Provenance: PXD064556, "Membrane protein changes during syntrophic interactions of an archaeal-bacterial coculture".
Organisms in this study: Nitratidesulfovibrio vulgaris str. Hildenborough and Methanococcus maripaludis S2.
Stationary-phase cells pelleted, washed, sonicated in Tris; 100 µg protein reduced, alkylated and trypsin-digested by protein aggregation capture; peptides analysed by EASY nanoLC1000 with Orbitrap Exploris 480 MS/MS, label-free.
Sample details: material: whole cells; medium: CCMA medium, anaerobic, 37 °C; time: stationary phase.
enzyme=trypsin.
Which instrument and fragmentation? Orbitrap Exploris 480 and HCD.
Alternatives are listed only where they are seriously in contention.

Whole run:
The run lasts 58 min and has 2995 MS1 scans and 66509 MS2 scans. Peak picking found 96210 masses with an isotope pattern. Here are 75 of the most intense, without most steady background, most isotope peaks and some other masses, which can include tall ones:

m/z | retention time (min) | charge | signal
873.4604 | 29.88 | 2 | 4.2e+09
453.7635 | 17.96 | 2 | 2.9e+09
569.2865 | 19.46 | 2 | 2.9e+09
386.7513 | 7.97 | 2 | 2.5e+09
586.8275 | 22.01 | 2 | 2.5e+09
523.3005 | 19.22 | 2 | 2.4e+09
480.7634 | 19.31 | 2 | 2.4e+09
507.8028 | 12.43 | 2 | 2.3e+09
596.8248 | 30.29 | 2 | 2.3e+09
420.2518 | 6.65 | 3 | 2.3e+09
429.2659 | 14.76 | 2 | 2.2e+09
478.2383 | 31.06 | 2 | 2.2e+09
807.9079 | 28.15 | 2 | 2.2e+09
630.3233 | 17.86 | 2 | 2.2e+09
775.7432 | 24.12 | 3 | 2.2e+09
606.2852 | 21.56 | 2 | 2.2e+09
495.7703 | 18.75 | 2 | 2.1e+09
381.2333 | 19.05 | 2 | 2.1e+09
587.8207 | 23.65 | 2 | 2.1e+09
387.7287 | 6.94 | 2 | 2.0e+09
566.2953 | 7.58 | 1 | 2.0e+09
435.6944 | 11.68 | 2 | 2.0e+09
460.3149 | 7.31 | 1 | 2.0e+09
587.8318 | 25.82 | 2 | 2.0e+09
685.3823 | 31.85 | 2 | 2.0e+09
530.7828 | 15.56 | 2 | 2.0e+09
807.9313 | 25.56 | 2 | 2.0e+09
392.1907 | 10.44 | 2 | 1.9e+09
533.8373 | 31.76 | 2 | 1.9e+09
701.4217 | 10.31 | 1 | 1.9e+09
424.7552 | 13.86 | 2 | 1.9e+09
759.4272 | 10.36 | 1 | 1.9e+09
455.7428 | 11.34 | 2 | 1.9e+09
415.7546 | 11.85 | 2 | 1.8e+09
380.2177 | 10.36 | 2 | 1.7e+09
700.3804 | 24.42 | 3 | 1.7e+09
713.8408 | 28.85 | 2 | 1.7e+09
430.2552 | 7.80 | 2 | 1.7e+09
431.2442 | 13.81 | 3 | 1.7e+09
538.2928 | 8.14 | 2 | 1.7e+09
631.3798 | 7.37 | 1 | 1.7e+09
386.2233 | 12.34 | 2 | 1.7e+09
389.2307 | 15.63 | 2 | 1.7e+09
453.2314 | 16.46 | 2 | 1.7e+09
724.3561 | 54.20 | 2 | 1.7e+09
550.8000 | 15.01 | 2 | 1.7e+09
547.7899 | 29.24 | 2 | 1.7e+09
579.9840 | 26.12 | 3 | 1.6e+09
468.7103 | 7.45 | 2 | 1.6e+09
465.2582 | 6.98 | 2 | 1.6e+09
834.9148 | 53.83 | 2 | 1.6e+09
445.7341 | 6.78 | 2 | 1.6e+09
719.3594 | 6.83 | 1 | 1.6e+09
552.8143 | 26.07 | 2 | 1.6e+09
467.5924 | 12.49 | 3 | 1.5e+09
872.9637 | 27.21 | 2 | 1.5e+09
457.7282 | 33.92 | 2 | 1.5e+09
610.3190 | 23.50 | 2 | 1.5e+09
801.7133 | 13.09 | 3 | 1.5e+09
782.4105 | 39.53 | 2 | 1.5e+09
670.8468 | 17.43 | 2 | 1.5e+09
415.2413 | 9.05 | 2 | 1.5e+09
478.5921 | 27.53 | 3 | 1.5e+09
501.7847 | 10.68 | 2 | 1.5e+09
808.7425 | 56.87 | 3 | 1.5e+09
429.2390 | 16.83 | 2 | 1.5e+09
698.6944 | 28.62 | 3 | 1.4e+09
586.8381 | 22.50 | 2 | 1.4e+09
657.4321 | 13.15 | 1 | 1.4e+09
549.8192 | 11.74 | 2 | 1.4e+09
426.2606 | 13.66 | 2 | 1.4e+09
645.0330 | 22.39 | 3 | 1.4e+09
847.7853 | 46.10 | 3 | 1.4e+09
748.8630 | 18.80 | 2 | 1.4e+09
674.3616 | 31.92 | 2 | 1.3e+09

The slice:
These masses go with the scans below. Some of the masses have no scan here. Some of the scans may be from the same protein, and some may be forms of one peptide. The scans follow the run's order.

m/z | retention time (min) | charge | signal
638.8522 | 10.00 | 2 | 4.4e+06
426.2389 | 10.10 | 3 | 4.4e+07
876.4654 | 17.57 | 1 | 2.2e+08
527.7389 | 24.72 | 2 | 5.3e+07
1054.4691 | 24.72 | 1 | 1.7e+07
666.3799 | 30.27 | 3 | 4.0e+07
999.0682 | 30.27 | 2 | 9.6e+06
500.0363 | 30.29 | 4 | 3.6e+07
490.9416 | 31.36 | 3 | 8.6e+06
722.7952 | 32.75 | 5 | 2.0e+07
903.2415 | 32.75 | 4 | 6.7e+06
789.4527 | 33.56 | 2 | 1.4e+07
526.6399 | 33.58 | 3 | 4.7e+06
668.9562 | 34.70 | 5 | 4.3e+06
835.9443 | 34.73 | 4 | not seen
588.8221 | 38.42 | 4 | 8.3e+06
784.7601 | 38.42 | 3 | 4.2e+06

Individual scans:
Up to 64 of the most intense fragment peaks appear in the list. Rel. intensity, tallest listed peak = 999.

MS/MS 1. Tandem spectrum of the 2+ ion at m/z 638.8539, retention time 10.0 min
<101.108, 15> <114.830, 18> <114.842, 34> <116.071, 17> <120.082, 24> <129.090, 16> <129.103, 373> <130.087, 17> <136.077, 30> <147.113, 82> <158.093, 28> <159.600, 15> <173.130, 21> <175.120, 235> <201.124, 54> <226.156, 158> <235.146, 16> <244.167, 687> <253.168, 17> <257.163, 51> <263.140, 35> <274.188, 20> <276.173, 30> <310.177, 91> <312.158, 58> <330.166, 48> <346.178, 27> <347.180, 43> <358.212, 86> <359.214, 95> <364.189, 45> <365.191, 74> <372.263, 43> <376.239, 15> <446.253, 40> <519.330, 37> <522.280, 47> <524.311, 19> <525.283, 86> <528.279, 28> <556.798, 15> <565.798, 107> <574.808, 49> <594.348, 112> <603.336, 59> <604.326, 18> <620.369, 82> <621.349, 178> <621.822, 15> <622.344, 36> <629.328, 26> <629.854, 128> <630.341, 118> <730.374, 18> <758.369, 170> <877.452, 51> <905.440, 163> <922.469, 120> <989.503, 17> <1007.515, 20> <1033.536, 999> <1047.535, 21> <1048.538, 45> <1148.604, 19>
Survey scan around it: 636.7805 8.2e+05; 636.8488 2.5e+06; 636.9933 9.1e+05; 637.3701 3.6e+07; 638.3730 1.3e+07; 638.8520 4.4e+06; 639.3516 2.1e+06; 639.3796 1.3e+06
Likeliest peptide: LREETEFKPK
Confidence: 99%
Interpreted peaks:
<101.108, 15> [Imm-K] <114.830, 18> [unknown] <114.842, 34> [unknown] <116.071, 17> [unknown] <120.082, 24> [Imm-F] <129.090, 16> [unknown] <129.103, 373> [y1-H2O] <130.087, 17> [y1-NH3] <136.077, 30> [unknown] <147.113, 82> [y1] <158.093, 28> [unknown] <159.600, 15> [unknown] <173.130, 21> [unknown] <175.120, 235> [unknown] <201.124, 54> [unknown] <226.156, 158> [y2-H2O] <235.146, 16> [unknown] <244.167, 687> [y2] <253.168, 17> [b2-NH3] <257.163, 51> [unknown] <263.140, 35> [unknown] <274.188, 20> [unknown] <276.173, 30> [int. FK] <310.177, 91> [unknown] <312.158, 58> [unknown] <330.166, 48> [unknown] <346.178, 27> [unknown] <347.180, 43> [unknown] <358.212, 86> [unknown] <359.214, 95> [unknown] <364.189, 45> [unknown] <365.191, 74> [unknown] <372.263, 43> [y3] <376.239, 15> [unknown] <446.253, 40> [unknown] <519.330, 37> [y4] <522.280, 47> [unknown] <524.311, 19> [unknown] <525.283, 86> [unknown] <528.279, 28> [b4] <556.798, 15> [b9-H2O^2] <565.798, 107> [b9^2] <574.808, 49> [unknown] <594.348, 112> [unknown] <603.336, 59> [unknown] <604.326, 18> [unknown] <620.369, 82> [unknown] <621.349, 178> [unknown] <621.822, 15> [unknown] <622.344, 36> [unknown] <629.328, 26> [b5] <629.854, 128> [unknown] <630.341, 118> [precursor-NH3^2] <730.374, 18> [a6] <758.369, 170> [b6] <877.452, 51> [unknown] <905.440, 163> [b7] <922.469, 120> [unknown] <989.503, 17> [y8-H2O] <1007.515, 20> [y8] <1033.536, 999> [b8] <1047.535, 21> [unknown] <1048.538, 45> [unknown] <1148.604, 19> [unknown]

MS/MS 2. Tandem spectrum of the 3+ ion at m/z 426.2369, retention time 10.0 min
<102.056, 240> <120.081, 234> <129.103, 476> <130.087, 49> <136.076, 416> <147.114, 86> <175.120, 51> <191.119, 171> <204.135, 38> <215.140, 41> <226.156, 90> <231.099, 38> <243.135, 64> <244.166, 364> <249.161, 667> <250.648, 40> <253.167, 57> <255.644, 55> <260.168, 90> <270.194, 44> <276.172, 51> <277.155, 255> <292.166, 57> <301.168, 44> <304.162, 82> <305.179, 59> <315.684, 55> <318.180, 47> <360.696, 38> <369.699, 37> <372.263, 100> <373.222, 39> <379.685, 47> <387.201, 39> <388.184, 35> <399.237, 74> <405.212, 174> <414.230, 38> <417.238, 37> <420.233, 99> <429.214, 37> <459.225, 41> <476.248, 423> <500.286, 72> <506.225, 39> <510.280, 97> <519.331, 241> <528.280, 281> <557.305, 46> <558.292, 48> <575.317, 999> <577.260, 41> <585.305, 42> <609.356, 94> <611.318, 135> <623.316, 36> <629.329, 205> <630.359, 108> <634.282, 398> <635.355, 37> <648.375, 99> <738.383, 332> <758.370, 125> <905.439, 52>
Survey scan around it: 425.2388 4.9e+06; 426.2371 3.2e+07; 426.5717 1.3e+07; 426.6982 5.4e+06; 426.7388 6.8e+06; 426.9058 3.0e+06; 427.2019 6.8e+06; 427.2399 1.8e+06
The same neutral mass as scan 1, at another charge and at about the same time. Shared peaks include scan 1's b4, b5, b6, b7, y1, y2, y3 and y4.
Likeliest peptide: LREETEFKPK
Confidence: 99%
Interpreted peaks:
<102.056, 240> [Imm-E] <120.081, 234> [Imm-F] <129.103, 476> [y1-H2O] <130.087, 49> [y1-NH3] <136.076, 416> [unknown] <147.114, 86> [y1] <175.120, 51> [unknown] <191.119, 171> [b3-H2O^2] <204.135, 38> [unknown] <215.140, 41> [unknown] <226.156, 90> [y2-H2O] <231.099, 38> [unknown] <243.135, 64> [unknown] <244.166, 364> [y2] <249.161, 667> [unknown] <250.648, 40> [unknown] <253.167, 57> [b2-NH3] <255.644, 55> [unknown] <260.168, 90> [y4^2] <270.194, 44> [b2] <276.172, 51> [unknown] <277.155, 255> [unknown] <292.166, 57> [unknown] <301.168, 44> [unknown] <304.162, 82> [unknown] <305.179, 59> [unknown] <315.684, 55> [y5-H2O^2] <318.180, 47> [unknown] <360.696, 38> [unknown] <369.699, 37> [unknown] <372.263, 100> [y3] <373.222, 39> [int. FKP] <379.685, 47> [unknown] <387.201, 39> [unknown] <388.184, 35> [unknown] <399.237, 74> [b3] <405.212, 174> [unknown] <414.230, 38> [unknown] <417.238, 37> [unknown] <420.233, 99> [precursor-H2O^3] <429.214, 37> [unknown] <459.225, 41> [unknown] <476.248, 423> [unknown] <500.286, 72> [a4] <506.225, 39> [unknown] <510.280, 97> [unknown] <519.331, 241> [y4] <528.280, 281> [b4] <557.305, 46> [unknown] <558.292, 48> [unknown] <575.317, 999> [unknown] <577.260, 41> [unknown] <585.305, 42> [unknown] <609.356, 94> [unknown] <611.318, 135> [b5-H2O] <623.316, 36> [unknown] <629.329, 205> [b5] <630.359, 108> [y5-H2O] <634.282, 398> [unknown] <635.355, 37> [unknown] <648.375, 99> [y5] <738.383, 332> [unknown] <758.370, 125> [b6] <905.439, 52> [b7]

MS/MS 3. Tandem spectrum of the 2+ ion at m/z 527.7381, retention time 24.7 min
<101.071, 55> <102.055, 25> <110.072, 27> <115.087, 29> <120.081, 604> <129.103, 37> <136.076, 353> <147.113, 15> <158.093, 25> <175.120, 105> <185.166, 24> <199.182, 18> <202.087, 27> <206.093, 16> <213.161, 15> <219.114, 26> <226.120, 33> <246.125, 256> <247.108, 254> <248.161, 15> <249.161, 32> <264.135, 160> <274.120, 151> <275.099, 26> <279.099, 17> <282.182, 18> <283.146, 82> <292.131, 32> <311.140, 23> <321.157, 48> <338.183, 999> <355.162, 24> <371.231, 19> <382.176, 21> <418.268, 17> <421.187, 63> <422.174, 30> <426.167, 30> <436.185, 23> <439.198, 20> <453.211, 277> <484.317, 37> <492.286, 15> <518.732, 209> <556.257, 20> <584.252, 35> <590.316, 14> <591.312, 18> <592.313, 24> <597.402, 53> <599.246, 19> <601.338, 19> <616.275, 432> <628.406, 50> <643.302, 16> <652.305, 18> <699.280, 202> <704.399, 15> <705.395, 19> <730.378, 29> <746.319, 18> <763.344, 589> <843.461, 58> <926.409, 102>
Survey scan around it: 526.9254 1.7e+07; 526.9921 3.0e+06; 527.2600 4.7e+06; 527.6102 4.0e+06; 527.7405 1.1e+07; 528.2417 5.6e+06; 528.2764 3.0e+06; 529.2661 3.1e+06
Likeliest peptide: QYFYDYR
Confidence: 99%
Interpreted peaks:
<101.071, 55> [a1] <102.055, 25> [unknown] <110.072, 27> [unknown] <115.087, 29> [unknown] <120.081, 604> [Imm-F] <129.103, 37> [unknown] <136.076, 353> [Imm-Y] <147.113, 15> [unknown] <158.093, 25> [y1-NH3] <175.120, 105> [y1] <185.166, 24> [unknown] <199.182, 18> [unknown] <202.087, 27> [unknown] <206.093, 16> [unknown] <213.161, 15> [unknown] <219.114, 26> [unknown] <226.120, 33> [unknown] <246.125, 256> [unknown] <247.108, 254> [unknown] <248.161, 15> [unknown] <249.161, 32> [unknown] <264.135, 160> [a2] <274.120, 151> [b2-H2O] <275.099, 26> [unknown] <279.099, 17> [int. YD] <282.182, 18> [unknown] <283.146, 82> [int. YF-CO] <292.131, 32> [b2] <311.140, 23> [int. YF] <321.157, 48> [y2-NH3] <338.183, 999> [y2] <355.162, 24> [unknown] <371.231, 19> [unknown] <382.176, 21> [y5^2] <418.268, 17> [unknown] <421.187, 63> [b3-H2O] <422.174, 30> [b3-NH3] <426.167, 30> [int. FYD] <436.185, 23> [y3-NH3] <439.198, 20> [b3] <453.211, 277> [y3] <484.317, 37> [unknown] <492.286, 15> [unknown] <518.732, 209> [precursor-H2O^2] <556.257, 20> [unknown] <584.252, 35> [b4-H2O] <590.316, 14> [unknown] <591.312, 18> [unknown] <592.313, 24> [unknown] <597.402, 53> [unknown] <599.246, 19> [y4-NH3] <601.338, 19> [unknown] <616.275, 432> [y4] <628.406, 50> [unknown] <643.302, 16> [unknown] <652.305, 18> [unknown] <699.280, 202> [b5-H2O] <704.399, 15> [unknown] <705.395, 19> [unknown] <730.378, 29> [unknown] <746.319, 18> [y5-NH3] <763.344, 589> [y5] <843.461, 58> [unknown] <926.409, 102> [y6]
Looks chimeric with: KEIIIPQEPIAVTK/3 at m/z 526.99, with 147.113 y1, 248.161 y2, 371.231 b3, 418.268 y4, 484.317 b4, 597.402 b5, 628.406 y6

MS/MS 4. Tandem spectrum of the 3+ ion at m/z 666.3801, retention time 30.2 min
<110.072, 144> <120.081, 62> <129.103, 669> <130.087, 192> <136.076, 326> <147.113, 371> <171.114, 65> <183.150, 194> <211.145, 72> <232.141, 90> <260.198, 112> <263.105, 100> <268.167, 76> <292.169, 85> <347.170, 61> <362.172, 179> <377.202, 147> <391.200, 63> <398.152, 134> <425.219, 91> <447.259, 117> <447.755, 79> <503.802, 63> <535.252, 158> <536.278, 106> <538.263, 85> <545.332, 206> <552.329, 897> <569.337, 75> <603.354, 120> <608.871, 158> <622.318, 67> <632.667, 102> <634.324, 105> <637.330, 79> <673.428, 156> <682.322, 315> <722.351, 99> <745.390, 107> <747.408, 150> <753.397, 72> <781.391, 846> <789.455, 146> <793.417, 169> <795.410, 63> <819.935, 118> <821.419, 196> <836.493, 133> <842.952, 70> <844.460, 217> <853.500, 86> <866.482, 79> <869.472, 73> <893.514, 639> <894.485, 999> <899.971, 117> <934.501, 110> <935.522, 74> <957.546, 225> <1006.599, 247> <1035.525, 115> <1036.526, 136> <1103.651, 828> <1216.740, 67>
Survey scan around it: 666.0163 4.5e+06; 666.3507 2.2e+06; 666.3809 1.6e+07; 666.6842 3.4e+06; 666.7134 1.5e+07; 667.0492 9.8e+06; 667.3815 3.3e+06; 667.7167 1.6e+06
Likeliest peptide: AGYKDFVLPLGYKGEVIK
Confidence: 99%
Interpreted peaks:
<110.072, 144> [unknown] <120.081, 62> [Imm-F] <129.103, 669> [y1-H2O] <130.087, 192> [y1-NH3] <136.076, 326> [Imm-Y] <147.113, 371> [y1] <171.114, 65> [int. LG] <183.150, 194> [int. LP-CO] <211.145, 72> [int. LP] <232.141, 90> [unknown] <260.198, 112> [y2] <263.105, 100> [int. DF] <268.167, 76> [int. PLG] <292.169, 85> [int. YK] <347.170, 61> [unknown] <362.172, 179> [int. DFV] <377.202, 147> [unknown] <391.200, 63> [b7^2] <398.152, 134> [unknown] <425.219, 91> [unknown] <447.259, 117> [y8^2] <447.755, 79> [unknown] <503.802, 63> [y9^2] <535.252, 158> [b5] <536.278, 106> [unknown] <538.263, 85> [unknown] <545.332, 206> [y5] <552.329, 897> [y10^2] <569.337, 75> [y15^3] <603.354, 120> [unknown] <608.871, 158> [y11^2] <622.318, 67> [unknown] <632.667, 102> [unknown] <634.324, 105> [unknown] <637.330, 79> [unknown] <673.428, 156> [y6] <682.322, 315> [b6] <722.351, 99> [unknown] <745.390, 107> [unknown] <747.408, 150> [unknown] <753.397, 72> [a7] <781.391, 846> [b7] <789.455, 146> [y14^2] <793.417, 169> [unknown] <795.410, 63> [unknown] <819.935, 118> [b15^2] <821.419, 196> [unknown] <836.493, 133> [y7] <842.952, 70> [unknown] <844.460, 217> [unknown] <853.500, 86> [y15^2] <866.482, 79> [a8] <869.472, 73> [b16^2] <893.514, 639> [y8] <894.485, 999> [b8] <899.971, 117> [unknown] <934.501, 110> [unknown] <935.522, 74> [unknown] <957.546, 225> [unknown] <1006.599, 247> [y9] <1035.525, 115> [unknown] <1036.526, 136> [unknown] <1103.651, 828> [y10] <1216.740, 67> [y11]

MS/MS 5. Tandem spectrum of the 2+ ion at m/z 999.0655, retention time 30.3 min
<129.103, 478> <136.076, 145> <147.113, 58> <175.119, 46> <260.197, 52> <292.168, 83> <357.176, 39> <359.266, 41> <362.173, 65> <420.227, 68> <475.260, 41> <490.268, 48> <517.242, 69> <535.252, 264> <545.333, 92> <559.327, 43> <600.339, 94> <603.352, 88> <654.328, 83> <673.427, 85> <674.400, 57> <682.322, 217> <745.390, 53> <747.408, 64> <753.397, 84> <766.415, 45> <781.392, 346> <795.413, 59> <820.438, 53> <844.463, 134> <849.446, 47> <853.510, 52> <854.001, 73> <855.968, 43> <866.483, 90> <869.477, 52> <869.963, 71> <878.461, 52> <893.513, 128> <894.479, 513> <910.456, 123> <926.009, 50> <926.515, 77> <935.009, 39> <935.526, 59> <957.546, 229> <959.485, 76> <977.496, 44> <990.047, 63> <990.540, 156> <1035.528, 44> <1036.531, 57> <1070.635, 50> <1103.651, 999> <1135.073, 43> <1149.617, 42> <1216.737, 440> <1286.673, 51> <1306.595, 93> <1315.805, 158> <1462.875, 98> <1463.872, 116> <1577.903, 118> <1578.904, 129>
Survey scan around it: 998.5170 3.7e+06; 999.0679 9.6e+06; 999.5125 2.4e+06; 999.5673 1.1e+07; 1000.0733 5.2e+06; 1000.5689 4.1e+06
The same neutral mass as scan 4, in a different charge state and at about the same time. Shared peaks include that scan's y1, y2, y5, y6, y8, y10, y11 and y15^2.
Likeliest peptide: AGYKDFVLPLGYKGEVIK
Confidence: 99%
Interpreted peaks:
<129.103, 478> [y1-H2O] <136.076, 145> [Imm-Y] <147.113, 58> [y1] <175.119, 46> [unknown] <260.197, 52> [y2] <292.168, 83> [int. YK] <357.176, 39> [unknown] <359.266, 41> [y3] <362.173, 65> [int. DFV] <420.227, 68> [b4] <475.260, 41> [int. DFVL] <490.268, 48> [int. KDFV] <517.242, 69> [b5-H2O] <535.252, 264> [b5] <545.333, 92> [y5] <559.327, 43> [int. PLGYK] <600.339, 94> [unknown] <603.352, 88> [unknown] <654.328, 83> [a6] <673.427, 85> [y6] <674.400, 57> [unknown] <682.322, 217> [b6] <745.390, 53> [unknown] <747.408, 64> [unknown] <753.397, 84> [a7] <766.415, 45> [unknown] <781.392, 346> [b7] <795.413, 59> [unknown] <820.438, 53> [unknown] <844.463, 134> [unknown] <849.446, 47> [unknown] <853.510, 52> [y15^2] <854.001, 73> [unknown] <855.968, 43> [unknown] <866.483, 90> [a8] <869.477, 52> [unknown] <869.963, 71> [unknown] <878.461, 52> [unknown] <893.513, 128> [y8] <894.479, 513> [b8] <910.456, 123> [unknown] <926.009, 50> [b17^2] <926.515, 77> [y16-NH3^2] <935.009, 39> [unknown] <935.526, 59> [unknown] <957.546, 229> [unknown] <959.485, 76> [unknown] <977.496, 44> [unknown] <990.047, 63> [unknown] <990.540, 156> [unknown] <1035.528, 44> [unknown] <1036.531, 57> [unknown] <1070.635, 50> [unknown] <1103.651, 999> [y10] <1135.073, 43> [unknown] <1149.617, 42> [unknown] <1216.737, 440> [y11] <1286.673, 51> [unknown] <1306.595, 93> [unknown] <1315.805, 158> [y12] <1462.875, 98> [y13] <1463.872, 116> [y13 13C] <1577.903, 118> [y14] <1578.904, 129> [y14 13C]

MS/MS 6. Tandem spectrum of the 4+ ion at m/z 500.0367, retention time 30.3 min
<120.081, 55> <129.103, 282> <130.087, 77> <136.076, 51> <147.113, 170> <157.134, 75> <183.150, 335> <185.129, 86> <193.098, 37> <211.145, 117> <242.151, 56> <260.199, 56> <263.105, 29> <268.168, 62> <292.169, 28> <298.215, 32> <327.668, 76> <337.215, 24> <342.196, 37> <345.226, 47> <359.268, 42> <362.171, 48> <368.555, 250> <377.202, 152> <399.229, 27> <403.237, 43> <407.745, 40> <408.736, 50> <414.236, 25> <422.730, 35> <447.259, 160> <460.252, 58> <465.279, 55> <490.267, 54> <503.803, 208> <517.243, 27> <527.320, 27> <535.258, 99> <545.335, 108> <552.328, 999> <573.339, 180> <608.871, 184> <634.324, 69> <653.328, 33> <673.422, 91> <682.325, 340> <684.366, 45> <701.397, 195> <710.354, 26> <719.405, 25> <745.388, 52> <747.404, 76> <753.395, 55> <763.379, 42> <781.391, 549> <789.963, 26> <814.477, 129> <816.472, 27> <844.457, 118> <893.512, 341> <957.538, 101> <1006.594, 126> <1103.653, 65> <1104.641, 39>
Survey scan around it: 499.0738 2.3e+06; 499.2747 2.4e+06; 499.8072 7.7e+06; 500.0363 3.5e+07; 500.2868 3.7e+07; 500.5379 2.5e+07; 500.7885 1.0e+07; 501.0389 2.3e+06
Same neutral mass as scan 4, at another charge and at about the same time. Shared peaks include scan 4's y6, y8, y8^2, y9, y9^2, y10, y10^2 and y11^2.
Likeliest peptide: AGYKDFVLPLGYKGEVIK
Confidence: 99%
Interpreted peaks:
<120.081, 55> [Imm-F] <129.103, 282> [y1-H2O] <130.087, 77> [y1-NH3] <136.076, 51> [Imm-Y] <147.113, 170> [y1] <157.134, 75> [unknown] <183.150, 335> [int. LP-CO] <185.129, 86> [unknown] <193.098, 37> [unknown] <211.145, 117> [int. LP] <242.151, 56> [unknown] <260.199, 56> [y2] <263.105, 29> [int. DF] <268.168, 62> [int. PLG] <292.169, 28> [int. YK] <298.215, 32> [unknown] <327.668, 76> [unknown] <337.215, 24> [y6^2] <342.196, 37> [unknown] <345.226, 47> [unknown] <359.268, 42> [y3] <362.171, 48> [int. DFV] <368.555, 250> [y10^3] <377.202, 152> [unknown] <399.229, 27> [unknown] <403.237, 43> [unknown] <407.745, 40> [unknown] <408.736, 50> [unknown] <414.236, 25> [int. KGEV] <422.730, 35> [unknown] <447.259, 160> [y8^2] <460.252, 58> [unknown] <465.279, 55> [unknown] <490.267, 54> [int. KDFV] <503.803, 208> [y9^2] <517.243, 27> [b5-H2O] <527.320, 27> [y5-H2O] <535.258, 99> [b5] <545.335, 108> [y5] <552.328, 999> [y10^2] <573.339, 180> [unknown] <608.871, 184> [y11^2] <634.324, 69> [unknown] <653.328, 33> [unknown] <673.422, 91> [y6] <682.325, 340> [b6] <684.366, 45> [unknown] <701.397, 195> [unknown] <710.354, 26> [unknown] <719.405, 25> [unknown] <745.388, 52> [unknown] <747.404, 76> [unknown] <753.395, 55> [a7] <763.379, 42> [b7-H2O] <781.391, 549> [b7] <789.963, 26> [unknown] <814.477, 129> [unknown] <816.472, 27> [unknown] <844.457, 118> [unknown] <893.512, 341> [y8] <957.538, 101> [unknown] <1006.594, 126> [y9] <1103.653, 65> [y10] <1104.641, 39> [unknown]
Looks chimeric with: ALLQIDGLR/2 at m/z 499.81, with 185.129 b2, 298.215 b3, 345.226 y3, 460.252 y4, 573.339 y5, 701.397 y6, 814.477 y7

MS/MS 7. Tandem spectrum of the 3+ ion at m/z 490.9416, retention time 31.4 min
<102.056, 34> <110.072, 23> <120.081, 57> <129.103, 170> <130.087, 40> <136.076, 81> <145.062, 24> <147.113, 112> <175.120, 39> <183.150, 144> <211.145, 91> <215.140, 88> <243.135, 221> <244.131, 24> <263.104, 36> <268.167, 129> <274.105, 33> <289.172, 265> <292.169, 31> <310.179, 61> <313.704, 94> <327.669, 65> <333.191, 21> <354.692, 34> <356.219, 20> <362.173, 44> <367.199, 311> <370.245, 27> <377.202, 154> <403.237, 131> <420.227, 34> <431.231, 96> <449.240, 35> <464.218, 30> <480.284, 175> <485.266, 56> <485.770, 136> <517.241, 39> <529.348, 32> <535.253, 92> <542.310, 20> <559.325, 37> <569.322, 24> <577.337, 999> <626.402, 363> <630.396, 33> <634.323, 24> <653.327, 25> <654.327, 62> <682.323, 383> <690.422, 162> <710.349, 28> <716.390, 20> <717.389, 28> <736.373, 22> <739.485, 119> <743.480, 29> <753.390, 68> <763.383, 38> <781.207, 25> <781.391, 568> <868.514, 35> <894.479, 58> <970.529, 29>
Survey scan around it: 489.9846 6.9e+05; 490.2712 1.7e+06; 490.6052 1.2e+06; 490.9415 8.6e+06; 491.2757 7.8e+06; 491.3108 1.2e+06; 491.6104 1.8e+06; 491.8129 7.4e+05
Against scan 5, the neutral mass is about 526.31 Da lighter. Shared peaks include that scan's b4, b5, b6, b7, b8 and y1. Shifted by that mass: scan 5's y8 to 367.199 (y3 here), y10 to 577.337 (y5 here), y11 to 690.422 (y6 here).
Likeliest peptide: AGYKDFVLPLGYK
Confidence: 99%
Interpreted peaks:
<102.056, 34> [unknown] <110.072, 23> [unknown] <120.081, 57> [Imm-F] <129.103, 170> [y1-H2O] <130.087, 40> [y1-NH3] <136.076, 81> [Imm-Y] <145.062, 24> [unknown] <147.113, 112> [y1] <175.120, 39> [unknown] <183.150, 144> [int. LP-CO] <211.145, 91> [int. LP] <215.140, 88> [unknown] <243.135, 221> [unknown] <244.131, 24> [int. KD] <263.104, 36> [int. DF] <268.167, 129> [int. PLG] <274.105, 33> [unknown] <289.172, 265> [y5^2] <292.169, 31> [y2-H2O] <310.179, 61> [y2] <313.704, 94> [unknown] <327.669, 65> [unknown] <333.191, 21> [unknown] <354.692, 34> [unknown] <356.219, 20> [unknown] <362.173, 44> [int. DFV] <367.199, 311> [y3] <370.245, 27> [unknown] <377.202, 154> [unknown] <403.237, 131> [unknown] <420.227, 34> [b4] <431.231, 96> [int. PLGY] <449.240, 35> [unknown] <464.218, 30> [int. GYKD] <480.284, 175> [y4] <485.266, 56> [precursor-NH3^3] <485.770, 136> [unknown] <517.241, 39> [b5-H2O] <529.348, 32> [unknown] <535.253, 92> [b5] <542.310, 20> [unknown] <559.325, 37> [unknown] <569.322, 24> [unknown] <577.337, 999> [y5] <626.402, 363> [unknown] <630.396, 33> [unknown] <634.323, 24> [unknown] <653.327, 25> [unknown] <654.327, 62> [a6] <682.323, 383> [b6] <690.422, 162> [y6] <710.349, 28> [unknown] <716.390, 20> [unknown] <717.389, 28> [unknown] <736.373, 22> [unknown] <739.485, 119> [unknown] <743.480, 29> [unknown] <753.390, 68> [unknown] <763.383, 38> [b7-H2O] <781.207, 25> [unknown] <781.391, 568> [b7] <868.514, 35> [unknown] <894.479, 58> [b8] <970.529, 29> [unknown]

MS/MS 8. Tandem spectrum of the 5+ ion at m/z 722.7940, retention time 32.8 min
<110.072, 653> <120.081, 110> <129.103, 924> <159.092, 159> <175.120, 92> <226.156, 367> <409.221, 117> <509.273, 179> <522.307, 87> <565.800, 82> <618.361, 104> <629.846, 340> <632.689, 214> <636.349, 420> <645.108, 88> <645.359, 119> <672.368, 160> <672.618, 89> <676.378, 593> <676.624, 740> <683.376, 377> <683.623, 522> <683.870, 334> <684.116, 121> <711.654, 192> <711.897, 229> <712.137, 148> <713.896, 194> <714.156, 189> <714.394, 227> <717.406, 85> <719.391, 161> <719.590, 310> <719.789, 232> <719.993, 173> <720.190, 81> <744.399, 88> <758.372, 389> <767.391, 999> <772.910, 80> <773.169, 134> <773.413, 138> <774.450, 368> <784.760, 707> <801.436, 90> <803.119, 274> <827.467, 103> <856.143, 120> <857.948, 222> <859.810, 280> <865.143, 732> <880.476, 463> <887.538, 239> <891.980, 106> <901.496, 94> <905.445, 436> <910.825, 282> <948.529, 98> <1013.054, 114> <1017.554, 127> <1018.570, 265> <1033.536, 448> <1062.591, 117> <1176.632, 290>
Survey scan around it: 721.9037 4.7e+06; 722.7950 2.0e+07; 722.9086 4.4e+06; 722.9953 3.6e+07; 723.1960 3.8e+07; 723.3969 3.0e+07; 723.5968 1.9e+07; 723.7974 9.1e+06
Relative to scan 1, the neutral mass is about 2333.24 Da heavier. Shared peaks include scan 1's b6, b7, b8 and b9^2.
Likeliest peptide: LREETEFKPKPMVEIGGRPVLWHIMNIYAR
Confidence: 99%
Interpreted peaks:
<110.072, 653> [Imm-H] <120.081, 110> [Imm-F] <129.103, 924> [unknown] <159.092, 159> [Imm-W] <175.120, 92> [y1] <226.156, 367> [int. KP] <409.221, 117> [y3] <509.273, 179> [y8^2] <522.307, 87> [y4] <565.800, 82> [b9^2] <618.361, 104> [unknown] <629.846, 340> [b10^2] <632.689, 214> [y16^3] <636.349, 420> [y5] <645.108, 88> [unknown] <645.359, 119> [unknown] <672.368, 160> [unknown] <672.618, 89> [unknown] <676.378, 593> [unknown] <676.624, 740> [unknown] <683.376, 377> [unknown] <683.623, 522> [unknown] <683.870, 334> [unknown] <684.116, 121> [unknown] <711.654, 192> [unknown] <711.897, 229> [unknown] <712.137, 148> [unknown] <713.896, 194> [unknown] <714.156, 189> [unknown] <714.394, 227> [unknown] <717.406, 85> [unknown] <719.391, 161> [precursor-NH3^5] <719.590, 310> [precursor-NH3^5 13C] <719.789, 232> [precursor-NH3^5 13C2] <719.993, 173> [precursor-NH3^5 13C3] <720.190, 81> [unknown] <744.399, 88> [unknown] <758.372, 389> [b6] <767.391, 999> [y6] <772.910, 80> [unknown] <773.169, 134> [unknown] <773.413, 138> [unknown] <774.450, 368> [unknown] <784.760, 707> [y20^3] <801.436, 90> [unknown] <803.119, 274> [b21^3] <827.467, 103> [y21^3] <856.143, 120> [unknown] <857.948, 222> [b14^2] <859.810, 280> [y22^3] <865.143, 732> [b22^3] <880.476, 463> [y7] <887.538, 239> [unknown] <891.980, 106> [y15^2] <901.496, 94> [unknown] <905.445, 436> [b7] <910.825, 282> [b23^3] <948.529, 98> [y16^2] <1013.054, 114> [y17^2] <1017.554, 127> [unknown] <1018.570, 265> [unknown] <1033.536, 448> [b8] <1062.591, 117> [y18^2] <1176.632, 290> [y20^2]

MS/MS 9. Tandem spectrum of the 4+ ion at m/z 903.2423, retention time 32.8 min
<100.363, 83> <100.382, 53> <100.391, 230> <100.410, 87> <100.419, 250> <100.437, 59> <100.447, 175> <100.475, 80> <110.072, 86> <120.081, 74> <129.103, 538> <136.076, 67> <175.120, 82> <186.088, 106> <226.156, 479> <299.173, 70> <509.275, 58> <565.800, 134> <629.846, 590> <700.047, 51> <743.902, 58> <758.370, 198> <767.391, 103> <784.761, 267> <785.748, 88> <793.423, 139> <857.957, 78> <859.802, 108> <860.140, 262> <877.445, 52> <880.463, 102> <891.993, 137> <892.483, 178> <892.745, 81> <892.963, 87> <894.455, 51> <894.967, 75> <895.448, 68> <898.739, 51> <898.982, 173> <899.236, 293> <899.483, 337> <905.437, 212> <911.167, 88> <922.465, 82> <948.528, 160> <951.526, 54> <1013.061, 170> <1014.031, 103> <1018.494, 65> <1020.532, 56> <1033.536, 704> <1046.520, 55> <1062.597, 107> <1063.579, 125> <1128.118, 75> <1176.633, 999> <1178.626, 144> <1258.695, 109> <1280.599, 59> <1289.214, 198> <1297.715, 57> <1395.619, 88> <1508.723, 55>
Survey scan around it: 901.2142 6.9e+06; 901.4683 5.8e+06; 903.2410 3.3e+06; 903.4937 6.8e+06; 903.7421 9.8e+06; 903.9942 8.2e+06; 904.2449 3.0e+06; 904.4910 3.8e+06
The same neutral mass as scan 8, at another charge and at about the same time. Recurring here: scan 8's y8^2, y15^2, y16^2, y17^2, y18^2, y20^2, y20^3 and y22^3.
Likeliest peptide: LREETEFKPKPMVEIGGRPVLWHIMNIYAR
Confidence: 99%
Interpreted peaks:
<100.363, 83> [unknown] <100.382, 53> [unknown] <100.391, 230> [unknown] <100.410, 87> [unknown] <100.419, 250> [unknown] <100.437, 59> [unknown] <100.447, 175> [unknown] <100.475, 80> [unknown] <110.072, 86> [Imm-H] <120.081, 74> [Imm-F] <129.103, 538> [unknown] <136.076, 67> [Imm-Y] <175.120, 82> [y1] <186.088, 106> [unknown] <226.156, 479> [int. KP] <299.173, 70> [unknown] <509.275, 58> [y8^2] <565.800, 134> [b9^2] <629.846, 590> [b10^2] <700.047, 51> [b18^3] <743.902, 58> [b12^2] <758.370, 198> [b6] <767.391, 103> [y6] <784.761, 267> [y20^3] <785.748, 88> [unknown] <793.423, 139> [b13^2] <857.957, 78> [b14^2] <859.802, 108> [y22^3] <860.140, 262> [y22^3 13C] <877.445, 52> [a7] <880.463, 102> [y7] <891.993, 137> [y15^2] <892.483, 178> [unknown] <892.745, 81> [unknown] <892.963, 87> [unknown] <894.455, 51> [unknown] <894.967, 75> [unknown] <895.448, 68> [unknown] <898.739, 51> [precursor-H2O^4] <898.982, 173> [precursor-NH3^4] <899.236, 293> [precursor-NH3^4 13C] <899.483, 337> [precursor-NH3^4 13C2] <905.437, 212> [b7] <911.167, 88> [unknown] <922.465, 82> [unknown] <948.528, 160> [y16^2] <951.526, 54> [y24^3] <1013.061, 170> [y17^2] <1014.031, 103> [unknown] <1018.494, 65> [unknown] <1020.532, 56> [unknown] <1033.536, 704> [b8] <1046.520, 55> [unknown] <1062.597, 107> [y18^2] <1063.579, 125> [unknown] <1128.118, 75> [y19^2] <1176.633, 999> [y20^2] <1178.626, 144> [unknown] <1258.695, 109> [b10] <1280.599, 59> [unknown] <1289.214, 198> [y22^2] <1297.715, 57> [unknown] <1395.619, 88> [unknown] <1508.723, 55> [unknown]

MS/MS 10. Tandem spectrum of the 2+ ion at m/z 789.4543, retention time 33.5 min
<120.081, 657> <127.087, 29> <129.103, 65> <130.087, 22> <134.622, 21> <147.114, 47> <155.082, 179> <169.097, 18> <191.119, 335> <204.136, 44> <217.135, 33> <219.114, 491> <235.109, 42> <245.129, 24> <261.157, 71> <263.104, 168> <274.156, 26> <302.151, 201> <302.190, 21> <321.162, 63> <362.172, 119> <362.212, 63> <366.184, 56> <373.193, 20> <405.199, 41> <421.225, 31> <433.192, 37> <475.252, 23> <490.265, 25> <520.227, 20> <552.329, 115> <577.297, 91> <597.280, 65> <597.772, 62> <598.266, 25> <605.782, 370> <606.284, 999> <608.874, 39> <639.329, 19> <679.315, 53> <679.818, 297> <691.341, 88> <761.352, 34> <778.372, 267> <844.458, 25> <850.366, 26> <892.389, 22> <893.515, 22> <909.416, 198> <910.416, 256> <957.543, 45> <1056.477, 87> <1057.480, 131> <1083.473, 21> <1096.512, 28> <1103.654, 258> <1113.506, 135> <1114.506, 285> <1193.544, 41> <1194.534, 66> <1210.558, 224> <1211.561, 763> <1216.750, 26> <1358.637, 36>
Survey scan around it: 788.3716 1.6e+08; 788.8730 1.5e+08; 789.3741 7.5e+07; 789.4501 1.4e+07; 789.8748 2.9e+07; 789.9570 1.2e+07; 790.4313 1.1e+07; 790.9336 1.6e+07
Relative to scan 5, the neutral mass is about 419.22 Da lighter. Recurring here: that scan's y1, y8, y10 and y11. Moved by the same mass: that scan's b6 to 263.104 (b2 here), b7 to 362.172 (b3 here), b8 to 475.252 (b4 here).
Likeliest peptide: DFVLPLGYKGEVIK
Confidence: 90%
Interpreted peaks:
<120.081, 657> [Imm-F] <127.087, 29> [unknown] <129.103, 65> [y1-H2O] <130.087, 22> [y1-NH3] <134.622, 21> [unknown] <147.114, 47> [y1] <155.082, 179> [unknown] <169.097, 18> [unknown] <191.119, 335> [unknown] <204.136, 44> [unknown] <217.135, 33> [unknown] <219.114, 491> [unknown] <235.109, 42> [a2] <245.129, 24> [unknown] <261.157, 71> [unknown] <263.104, 168> [b2] <274.156, 26> [unknown] <302.151, 201> [unknown] <302.190, 21> [unknown] <321.162, 63> [unknown] <362.172, 119> [b3] <362.212, 63> [unknown] <366.184, 56> [unknown] <373.193, 20> [unknown] <405.199, 41> [unknown] <421.225, 31> [unknown] <433.192, 37> [unknown] <475.252, 23> [b4] <490.265, 25> [unknown] <520.227, 20> [unknown] <552.329, 115> [y10^2] <577.297, 91> [unknown] <597.280, 65> [unknown] <597.772, 62> [unknown] <598.266, 25> [unknown] <605.782, 370> [unknown] <606.284, 999> [unknown] <608.874, 39> [y11^2] <639.329, 19> [unknown] <679.315, 53> [unknown] <679.818, 297> [unknown] <691.341, 88> [unknown] <761.352, 34> [unknown] <778.372, 267> [unknown] <844.458, 25> [unknown] <850.366, 26> [unknown] <892.389, 22> [unknown] <893.515, 22> [y8] <909.416, 198> [unknown] <910.416, 256> [unknown] <957.543, 45> [unknown] <1056.477, 87> [unknown] <1057.480, 131> [unknown] <1083.473, 21> [unknown] <1096.512, 28> [unknown] <1103.654, 258> [y10] <1113.506, 135> [unknown] <1114.506, 285> [unknown] <1193.544, 41> [unknown] <1194.534, 66> [unknown] <1210.558, 224> [unknown] <1211.561, 763> [unknown] <1216.750, 26> [y11] <1358.637, 36> [unknown]
Looks chimeric with: AFFPGFMSNSQTGGK/2 at m/z 788.37, with 204.136 y2, 219.114 b2, 261.157 y3, 366.184 b3, 490.265 y5, 577.297 y6, 691.341 y7, 778.372 y8, 909.416 y9, 1113.506 y11, 1210.558 y12

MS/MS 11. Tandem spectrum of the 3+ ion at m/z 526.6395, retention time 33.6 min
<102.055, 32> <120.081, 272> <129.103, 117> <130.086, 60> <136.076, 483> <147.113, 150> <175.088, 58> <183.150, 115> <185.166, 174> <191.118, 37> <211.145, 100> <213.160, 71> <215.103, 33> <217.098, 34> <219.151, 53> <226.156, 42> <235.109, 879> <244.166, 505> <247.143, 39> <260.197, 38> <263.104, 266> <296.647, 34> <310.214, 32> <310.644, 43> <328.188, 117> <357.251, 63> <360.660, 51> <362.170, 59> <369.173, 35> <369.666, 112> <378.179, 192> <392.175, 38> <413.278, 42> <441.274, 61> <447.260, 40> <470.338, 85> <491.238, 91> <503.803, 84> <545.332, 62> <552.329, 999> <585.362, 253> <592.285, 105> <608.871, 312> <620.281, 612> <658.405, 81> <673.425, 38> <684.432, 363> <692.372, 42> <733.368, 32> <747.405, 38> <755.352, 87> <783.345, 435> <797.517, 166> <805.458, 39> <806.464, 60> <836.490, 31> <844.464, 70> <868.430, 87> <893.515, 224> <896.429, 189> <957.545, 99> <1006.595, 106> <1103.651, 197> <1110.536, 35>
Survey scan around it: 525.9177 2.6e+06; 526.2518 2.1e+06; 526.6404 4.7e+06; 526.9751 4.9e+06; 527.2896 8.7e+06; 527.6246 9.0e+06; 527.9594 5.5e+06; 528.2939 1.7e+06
The same neutral mass as scan 10, at another charge and at about the same time. The peaks in common include that scan's b2, b3, y1, y8, y10, y10^2 and y11^2.
Likeliest peptide: DFVLPLGYKGEVIK
Confidence: 99%
Interpreted peaks:
<102.055, 32> [Imm-E] <120.081, 272> [Imm-F] <129.103, 117> [y1-H2O] <130.086, 60> [y1-NH3] <136.076, 483> [Imm-Y] <147.113, 150> [y1] <175.088, 58> [unknown] <183.150, 115> [int. LP-CO] <185.166, 174> [int. VL-CO] <191.118, 37> [unknown] <211.145, 100> [int. LP] <213.160, 71> [int. VL] <215.103, 33> [unknown] <217.098, 34> [unknown] <219.151, 53> [int. FV-CO] <226.156, 42> [unknown] <235.109, 879> [a2] <244.166, 505> [unknown] <247.143, 39> [int. FV] <260.197, 38> [y2] <263.104, 266> [b2] <296.647, 34> [unknown] <310.214, 32> [int. VLP] <310.644, 43> [unknown] <328.188, 117> [unknown] <357.251, 63> [unknown] <360.660, 51> [unknown] <362.170, 59> [b3] <369.173, 35> [unknown] <369.666, 112> [unknown] <378.179, 192> [unknown] <392.175, 38> [unknown] <413.278, 42> [unknown] <441.274, 61> [unknown] <447.260, 40> [y8^2] <470.338, 85> [unknown] <491.238, 91> [unknown] <503.803, 84> [y9^2] <545.332, 62> [y5] <552.329, 999> [y10^2] <585.362, 253> [unknown] <592.285, 105> [unknown] <608.871, 312> [y11^2] <620.281, 612> [unknown] <658.405, 81> [y12^2] <673.425, 38> [y6] <684.432, 363> [unknown] <692.372, 42> [unknown] <733.368, 32> [unknown] <747.405, 38> [unknown] <755.352, 87> [unknown] <783.345, 435> [unknown] <797.517, 166> [unknown] <805.458, 39> [unknown] <806.464, 60> [unknown] <836.490, 31> [y7] <844.464, 70> [unknown] <868.430, 87> [unknown] <893.515, 224> [y8] <896.429, 189> [unknown] <957.545, 99> [unknown] <1006.595, 106> [y9] <1103.651, 197> [y10] <1110.536, 35> [unknown]
Looks chimeric with: YRGNEYLVDLLPK/3 at m/z 527.29, with 244.166 y2, 357.251 y3, 470.338 y4, 491.238 b4, 585.362 y5, 620.281 b5, 684.432 y6, 783.345 b6, 797.517 y7, 896.429 b7

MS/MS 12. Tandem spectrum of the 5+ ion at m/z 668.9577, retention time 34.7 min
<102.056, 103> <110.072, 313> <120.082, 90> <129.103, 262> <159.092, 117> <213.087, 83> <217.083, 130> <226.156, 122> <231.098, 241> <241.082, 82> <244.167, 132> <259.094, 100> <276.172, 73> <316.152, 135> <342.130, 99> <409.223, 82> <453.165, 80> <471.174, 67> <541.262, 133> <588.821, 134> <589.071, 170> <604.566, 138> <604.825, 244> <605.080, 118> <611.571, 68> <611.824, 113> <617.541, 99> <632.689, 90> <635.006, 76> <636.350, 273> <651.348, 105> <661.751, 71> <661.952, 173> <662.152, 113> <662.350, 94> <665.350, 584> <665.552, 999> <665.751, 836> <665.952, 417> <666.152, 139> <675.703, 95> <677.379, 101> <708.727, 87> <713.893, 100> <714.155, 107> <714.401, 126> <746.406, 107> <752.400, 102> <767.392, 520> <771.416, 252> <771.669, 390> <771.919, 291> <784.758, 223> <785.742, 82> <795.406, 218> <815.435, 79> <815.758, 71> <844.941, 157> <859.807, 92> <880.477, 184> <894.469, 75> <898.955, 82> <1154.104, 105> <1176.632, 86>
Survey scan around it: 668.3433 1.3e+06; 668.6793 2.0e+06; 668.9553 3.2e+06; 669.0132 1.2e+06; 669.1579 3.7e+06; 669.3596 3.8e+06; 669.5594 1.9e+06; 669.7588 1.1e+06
Against scan 8, the neutral mass is about 269.18 Da lighter. The peaks in common include that scan's y3, y5, y6, y7, y16^3, y20^2, y20^3 and y22^3.
Likeliest peptide: EETEFKPKPMVEIGGRPVLWHIMNIYAR
Confidence: 90%
Interpreted peaks:
<102.056, 103> [a1] <110.072, 313> [Imm-H] <120.082, 90> [Imm-F] <129.103, 262> [unknown] <159.092, 117> [Imm-W] <213.087, 83> [unknown] <217.083, 130> [unknown] <226.156, 122> [int. KP] <231.098, 241> [a2] <241.082, 82> [b2-H2O] <244.167, 132> [unknown] <259.094, 100> [b2] <276.172, 73> [int. FK] <316.152, 135> [unknown] <342.130, 99> [b3-H2O] <409.223, 82> [y3] <453.165, 80> [unknown] <471.174, 67> [b4-H2O] <541.262, 133> [unknown] <588.821, 134> [unknown] <589.071, 170> [unknown] <604.566, 138> [unknown] <604.825, 244> [unknown] <605.080, 118> [unknown] <611.571, 68> [unknown] <611.824, 113> [unknown] <617.541, 99> [unknown] <632.689, 90> [y16^3] <635.006, 76> [unknown] <636.350, 273> [y5] <651.348, 105> [unknown] <661.751, 71> [unknown] <661.952, 173> [unknown] <662.152, 113> [unknown] <662.350, 94> [unknown] <665.350, 584> [precursor-H2O^5] <665.552, 999> [precursor-NH3^5] <665.751, 836> [precursor-NH3^5 13C] <665.952, 417> [precursor-NH3^5 13C2] <666.152, 139> [precursor-NH3^5 13C3] <675.703, 95> [y17^3] <677.379, 101> [unknown] <708.727, 87> [y18^3] <713.893, 100> [unknown] <714.155, 107> [unknown] <714.401, 126> [unknown] <746.406, 107> [unknown] <752.400, 102> [y19^3] <767.392, 520> [y6] <771.416, 252> [unknown] <771.669, 390> [unknown] <771.919, 291> [unknown] <784.758, 223> [y20^3] <785.742, 82> [unknown] <795.406, 218> [unknown] <815.435, 79> [unknown] <815.758, 71> [unknown] <844.941, 157> [unknown] <859.807, 92> [y22^3] <880.477, 184> [y7] <894.469, 75> [unknown] <898.955, 82> [unknown] <1154.104, 105> [b20-NH3^2] <1176.632, 86> [y20^2]

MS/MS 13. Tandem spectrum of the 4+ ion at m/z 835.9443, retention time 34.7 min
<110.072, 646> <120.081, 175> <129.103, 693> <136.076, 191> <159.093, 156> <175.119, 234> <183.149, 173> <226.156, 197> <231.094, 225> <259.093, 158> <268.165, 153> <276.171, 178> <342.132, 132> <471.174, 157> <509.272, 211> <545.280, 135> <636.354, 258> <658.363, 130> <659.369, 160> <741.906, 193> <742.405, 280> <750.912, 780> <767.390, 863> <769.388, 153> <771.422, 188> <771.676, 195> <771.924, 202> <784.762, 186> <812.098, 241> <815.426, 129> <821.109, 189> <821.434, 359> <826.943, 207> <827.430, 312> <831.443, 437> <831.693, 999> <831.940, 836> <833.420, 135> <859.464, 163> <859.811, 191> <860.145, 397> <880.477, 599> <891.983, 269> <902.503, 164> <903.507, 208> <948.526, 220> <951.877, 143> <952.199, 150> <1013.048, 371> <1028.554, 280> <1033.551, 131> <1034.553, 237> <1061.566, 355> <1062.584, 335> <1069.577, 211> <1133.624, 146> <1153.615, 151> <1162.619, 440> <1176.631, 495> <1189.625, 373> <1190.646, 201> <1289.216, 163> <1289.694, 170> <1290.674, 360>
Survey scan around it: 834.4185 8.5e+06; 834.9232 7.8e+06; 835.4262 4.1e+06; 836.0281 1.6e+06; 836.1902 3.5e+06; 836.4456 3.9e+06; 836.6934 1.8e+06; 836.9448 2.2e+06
The same neutral mass as scan 12, at another charge and at about the same time. The peaks in common include scan 12's b2, y5, y6, y7, y20^2, y20^3 and y22^3.
Likeliest peptide: EETEFKPKPMVEIGGRPVLWHIMNIYAR
Confidence: 99%
Interpreted peaks:
<110.072, 646> [Imm-H] <120.081, 175> [Imm-F] <129.103, 693> [unknown] <136.076, 191> [Imm-Y] <159.093, 156> [Imm-W] <175.119, 234> [y1] <183.149, 173> [unknown] <226.156, 197> [int. KP] <231.094, 225> [a2] <259.093, 158> [b2] <268.165, 153> [unknown] <276.171, 178> [int. FK] <342.132, 132> [b3-H2O] <471.174, 157> [b4-H2O] <509.272, 211> [y8^2] <545.280, 135> [unknown] <636.354, 258> [y5] <658.363, 130> [unknown] <659.369, 160> [unknown] <741.906, 193> [unknown] <742.405, 280> [unknown] <750.912, 780> [unknown] <767.390, 863> [y6] <769.388, 153> [unknown] <771.422, 188> [y26^4] <771.676, 195> [y26^4 13C] <771.924, 202> [y26^4 13C2] <784.762, 186> [y20^3] <812.098, 241> [unknown] <815.426, 129> [unknown] <821.109, 189> [b21^3] <821.434, 359> [unknown] <826.943, 207> [unknown] <827.430, 312> [unknown] <831.443, 437> [precursor-H2O^4] <831.693, 999> [precursor-NH3^4] <831.940, 836> [precursor-NH3^4 13C] <833.420, 135> [unknown] <859.464, 163> [unknown] <859.811, 191> [y22^3] <860.145, 397> [y22^3 13C] <880.477, 599> [y7] <891.983, 269> [y15^2] <902.503, 164> [y23^3] <903.507, 208> [unknown] <948.526, 220> [y16^2] <951.877, 143> [unknown] <952.199, 150> [unknown] <1013.048, 371> [y17^2] <1028.554, 280> [unknown] <1033.551, 131> [unknown] <1034.553, 237> [unknown] <1061.566, 355> [unknown] <1062.584, 335> [y18^2] <1069.577, 211> [b19^2] <1133.624, 146> [unknown] <1153.615, 151> [b20-H2O^2] <1162.619, 440> [b20^2] <1176.631, 495> [y20^2] <1189.625, 373> [unknown] <1190.646, 201> [unknown] <1289.216, 163> [y22^2] <1289.694, 170> [unknown] <1290.674, 360> [unknown]
Looks chimeric with: GLPLTGAGTLMVQGDLK/2 at m/z 835.97, with 268.165 b3, 903.507 y8, 1061.566 y10, 1189.625 y12, 1290.674 y13

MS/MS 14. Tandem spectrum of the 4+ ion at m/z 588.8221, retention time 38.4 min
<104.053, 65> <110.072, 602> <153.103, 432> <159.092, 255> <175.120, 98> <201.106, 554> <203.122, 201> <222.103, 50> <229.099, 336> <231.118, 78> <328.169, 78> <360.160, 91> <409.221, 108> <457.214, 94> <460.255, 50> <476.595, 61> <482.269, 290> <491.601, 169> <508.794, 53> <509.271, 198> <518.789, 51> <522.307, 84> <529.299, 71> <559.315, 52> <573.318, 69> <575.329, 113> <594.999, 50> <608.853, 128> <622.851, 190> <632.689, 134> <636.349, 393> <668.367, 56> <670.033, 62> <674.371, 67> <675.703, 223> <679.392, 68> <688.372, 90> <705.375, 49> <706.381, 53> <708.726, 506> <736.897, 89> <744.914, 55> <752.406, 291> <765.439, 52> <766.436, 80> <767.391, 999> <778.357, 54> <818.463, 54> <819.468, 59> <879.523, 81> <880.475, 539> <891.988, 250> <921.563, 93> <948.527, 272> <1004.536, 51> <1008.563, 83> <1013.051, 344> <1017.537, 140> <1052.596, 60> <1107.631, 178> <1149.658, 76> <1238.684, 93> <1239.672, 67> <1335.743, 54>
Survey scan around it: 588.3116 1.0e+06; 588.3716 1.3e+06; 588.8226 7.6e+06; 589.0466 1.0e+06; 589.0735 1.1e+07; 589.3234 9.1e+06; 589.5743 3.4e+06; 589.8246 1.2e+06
Against scan 13, the neutral mass is about 988.49 Da lighter. Shared peaks include that scan's y1, y5, y6, y7, y8^2, y15^2, y16^2 and y17^2. Shifted by that mass, divided by the ion's charge: that scan's b19^2 to 575.329 (b11^2 here), b20^2 to 668.367 (b12^2 here), b21^3 to 491.601 (b13^3 here).
Likeliest peptide: PMVEIGGRPVLWHIMNIYAR
Confidence: 99%
Interpreted peaks:
<104.053, 65> [Imm-M] <110.072, 602> [Imm-H] <153.103, 432> [unknown] <159.092, 255> [Imm-W] <175.120, 98> [y1] <201.106, 554> [a2] <203.122, 201> [int. MV-CO] <222.103, 50> [unknown] <229.099, 336> [b2] <231.118, 78> [int. MV] <328.169, 78> [b3] <360.160, 91> [int. MVE] <409.221, 108> [y3] <457.214, 94> [b4] <460.255, 50> [unknown] <476.595, 61> [unknown] <482.269, 290> [unknown] <491.601, 169> [b13^3] <508.794, 53> [unknown] <509.271, 198> [y8^2] <518.789, 51> [b10^2] <522.307, 84> [y4] <529.299, 71> [b14^3] <559.315, 52> [unknown] <573.318, 69> [unknown] <575.329, 113> [b11^2] <594.999, 50> [y15^3] <608.853, 128> [unknown] <622.851, 190> [unknown] <632.689, 134> [y16^3] <636.349, 393> [y5] <668.367, 56> [b12^2] <670.033, 62> [unknown] <674.371, 67> [unknown] <675.703, 223> [y17^3] <679.392, 68> [unknown] <688.372, 90> [unknown] <705.375, 49> [unknown] <706.381, 53> [unknown] <708.726, 506> [y18^3] <736.897, 89> [b13^2] <744.914, 55> [unknown] <752.406, 291> [y19^3] <765.439, 52> [unknown] <766.436, 80> [unknown] <767.391, 999> [y6] <778.357, 54> [unknown] <818.463, 54> [unknown] <819.468, 59> [unknown] <879.523, 81> [unknown] <880.475, 539> [y7] <891.988, 250> [y15^2] <921.563, 93> [unknown] <948.527, 272> [y16^2] <1004.536, 51> [y17-NH3^2] <1008.563, 83> [unknown] <1013.051, 344> [y17^2] <1017.537, 140> [y8] <1052.596, 60> [unknown] <1107.631, 178> [unknown] <1149.658, 76> [b11] <1238.684, 93> [unknown] <1239.672, 67> [unknown] <1335.743, 54> [unknown]

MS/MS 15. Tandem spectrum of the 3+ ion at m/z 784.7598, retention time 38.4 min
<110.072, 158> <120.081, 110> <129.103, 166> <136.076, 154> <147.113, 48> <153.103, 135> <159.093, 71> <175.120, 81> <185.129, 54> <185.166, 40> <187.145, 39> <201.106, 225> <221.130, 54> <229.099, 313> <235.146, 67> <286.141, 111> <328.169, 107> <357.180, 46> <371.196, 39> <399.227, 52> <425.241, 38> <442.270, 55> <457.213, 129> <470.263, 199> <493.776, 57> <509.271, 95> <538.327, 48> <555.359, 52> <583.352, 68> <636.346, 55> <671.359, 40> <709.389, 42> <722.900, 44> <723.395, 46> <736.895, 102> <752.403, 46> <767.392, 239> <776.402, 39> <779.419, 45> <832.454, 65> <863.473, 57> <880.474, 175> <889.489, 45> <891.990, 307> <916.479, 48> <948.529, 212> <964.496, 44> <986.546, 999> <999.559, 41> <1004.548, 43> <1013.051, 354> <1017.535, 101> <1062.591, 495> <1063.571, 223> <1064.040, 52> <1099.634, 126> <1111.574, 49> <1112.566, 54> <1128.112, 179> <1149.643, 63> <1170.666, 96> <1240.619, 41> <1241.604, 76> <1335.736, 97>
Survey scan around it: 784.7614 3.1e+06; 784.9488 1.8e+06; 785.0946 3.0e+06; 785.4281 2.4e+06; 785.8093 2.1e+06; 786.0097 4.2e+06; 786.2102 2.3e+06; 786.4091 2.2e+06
Same neutral mass as scan 14, at another charge and at about the same time. Shared peaks include that scan's y6, y7, y8, y8^2, y15^2, y16^2, y17^2 and y19^3.
Likeliest peptide: PMVEIGGRPVLWHIMNIYAR
Confidence: 99%
Interpreted peaks:
<110.072, 158> [Imm-H] <120.081, 110> [unknown] <129.103, 166> [unknown] <136.076, 154> [Imm-Y] <147.113, 48> [unknown] <153.103, 135> [unknown] <159.093, 71> [Imm-W] <175.120, 81> [y1] <185.129, 54> [unknown] <185.166, 40> [unknown] <187.145, 39> [unknown] <201.106, 225> [a2] <221.130, 54> [unknown] <229.099, 313> [b2] <235.146, 67> [unknown] <286.141, 111> [unknown] <328.169, 107> [b3] <357.180, 46> [int. EIGG] <371.196, 39> [unknown] <399.227, 52> [int. VEIG] <425.241, 38> [unknown] <442.270, 55> [unknown] <457.213, 129> [b4] <470.263, 199> [unknown] <493.776, 57> [unknown] <509.271, 95> [y8^2] <538.327, 48> [unknown] <555.359, 52> [unknown] <583.352, 68> [unknown] <636.346, 55> [y5] <671.359, 40> [unknown] <709.389, 42> [unknown] <722.900, 44> [unknown] <723.395, 46> [unknown] <736.895, 102> [b13^2] <752.403, 46> [y19^3] <767.392, 239> [y6] <776.402, 39> [unknown] <779.419, 45> [unknown] <832.454, 65> [unknown] <863.473, 57> [y14^2] <880.474, 175> [y7] <889.489, 45> [unknown] <891.990, 307> [y15^2] <916.479, 48> [unknown] <948.529, 212> [y16^2] <964.496, 44> [unknown] <986.546, 999> [unknown] <999.559, 41> [unknown] <1004.548, 43> [y17-NH3^2] <1013.051, 354> [y17^2] <1017.535, 101> [y8] <1062.591, 495> [y18^2] <1063.571, 223> [unknown] <1064.040, 52> [unknown] <1099.634, 126> [unknown] <1111.574, 49> [unknown] <1112.566, 54> [unknown] <1128.112, 179> [y19^2] <1149.643, 63> [b11] <1170.666, 96> [unknown] <1240.619, 41> [unknown] <1241.604, 76> [unknown] <1335.736, 97> [b12]

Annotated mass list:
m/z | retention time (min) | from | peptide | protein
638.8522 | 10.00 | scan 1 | LREETEFKPK | Glucose-1-phosphate cytidylyl-transferase (Q72FZ1)
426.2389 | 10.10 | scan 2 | LREETEFKPK | Glucose-1-phosphate cytidylyl-transferase (Q72FZ1)
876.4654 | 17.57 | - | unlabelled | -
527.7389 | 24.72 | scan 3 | QYFYDYR | Glucose-1-phosphate cytidylyl-transferase (Q72FZ1)
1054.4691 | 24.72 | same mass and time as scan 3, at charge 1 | QYFYDYR | Glucose-1-phosphate cytidylyl-transferase (Q72FZ1)
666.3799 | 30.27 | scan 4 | AGYKDFVLPLGYKGEVIK | Glucose-1-phosphate cytidylyl-transferase (Q72FZ1)
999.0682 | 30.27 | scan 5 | AGYKDFVLPLGYKGEVIK | Glucose-1-phosphate cytidylyl-transferase (Q72FZ1)
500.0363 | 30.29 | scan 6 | AGYKDFVLPLGYKGEVIK | Glucose-1-phosphate cytidylyl-transferase (Q72FZ1)
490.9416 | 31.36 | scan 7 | AGYKDFVLPLGYK | Glucose-1-phosphate cytidylyl-transferase (Q72FZ1)
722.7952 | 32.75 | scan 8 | LREETEFKPKPMVEIGGRPVLWHIMNIYAR | Glucose-1-phosphate cytidylyl-transferase (Q72FZ1)
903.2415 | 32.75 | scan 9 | LREETEFKPKPMVEIGGRPVLWHIMNIYAR | Glucose-1-phosphate cytidylyl-transferase (Q72FZ1)
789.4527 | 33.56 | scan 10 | DFVLPLGYKGEVIK | Glucose-1-phosphate cytidylyl-transferase (Q72FZ1)
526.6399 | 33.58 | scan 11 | DFVLPLGYKGEVIK | Glucose-1-phosphate cytidylyl-transferase (Q72FZ1)
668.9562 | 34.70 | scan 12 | EETEFKPKPMVEIGGRPVLWHIMNIYAR | Glucose-1-phosphate cytidylyl-transferase (Q72FZ1)
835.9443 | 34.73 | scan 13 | EETEFKPKPMVEIGGRPVLWHIMNIYAR | Glucose-1-phosphate cytidylyl-transferase (Q72FZ1)
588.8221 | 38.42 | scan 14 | PMVEIGGRPVLWHIMNIYAR | Glucose-1-phosphate cytidylyl-transferase (Q72FZ1)
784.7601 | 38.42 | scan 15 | PMVEIGGRPVLWHIMNIYAR | Glucose-1-phosphate cytidylyl-transferase (Q72FZ1)

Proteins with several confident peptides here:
- Scans 1, 2, 3, 4, 5, 6, 7, 8, 9, 10, 11, 12, 13, 14 and 15: 8 peptides of Glucose-1-phosphate cytidylyl-transferase (DVU_0072, Q72FZ1, Nitratidesulfovibrio vulgaris). These scans cover residues 14-68 of its 259 residues.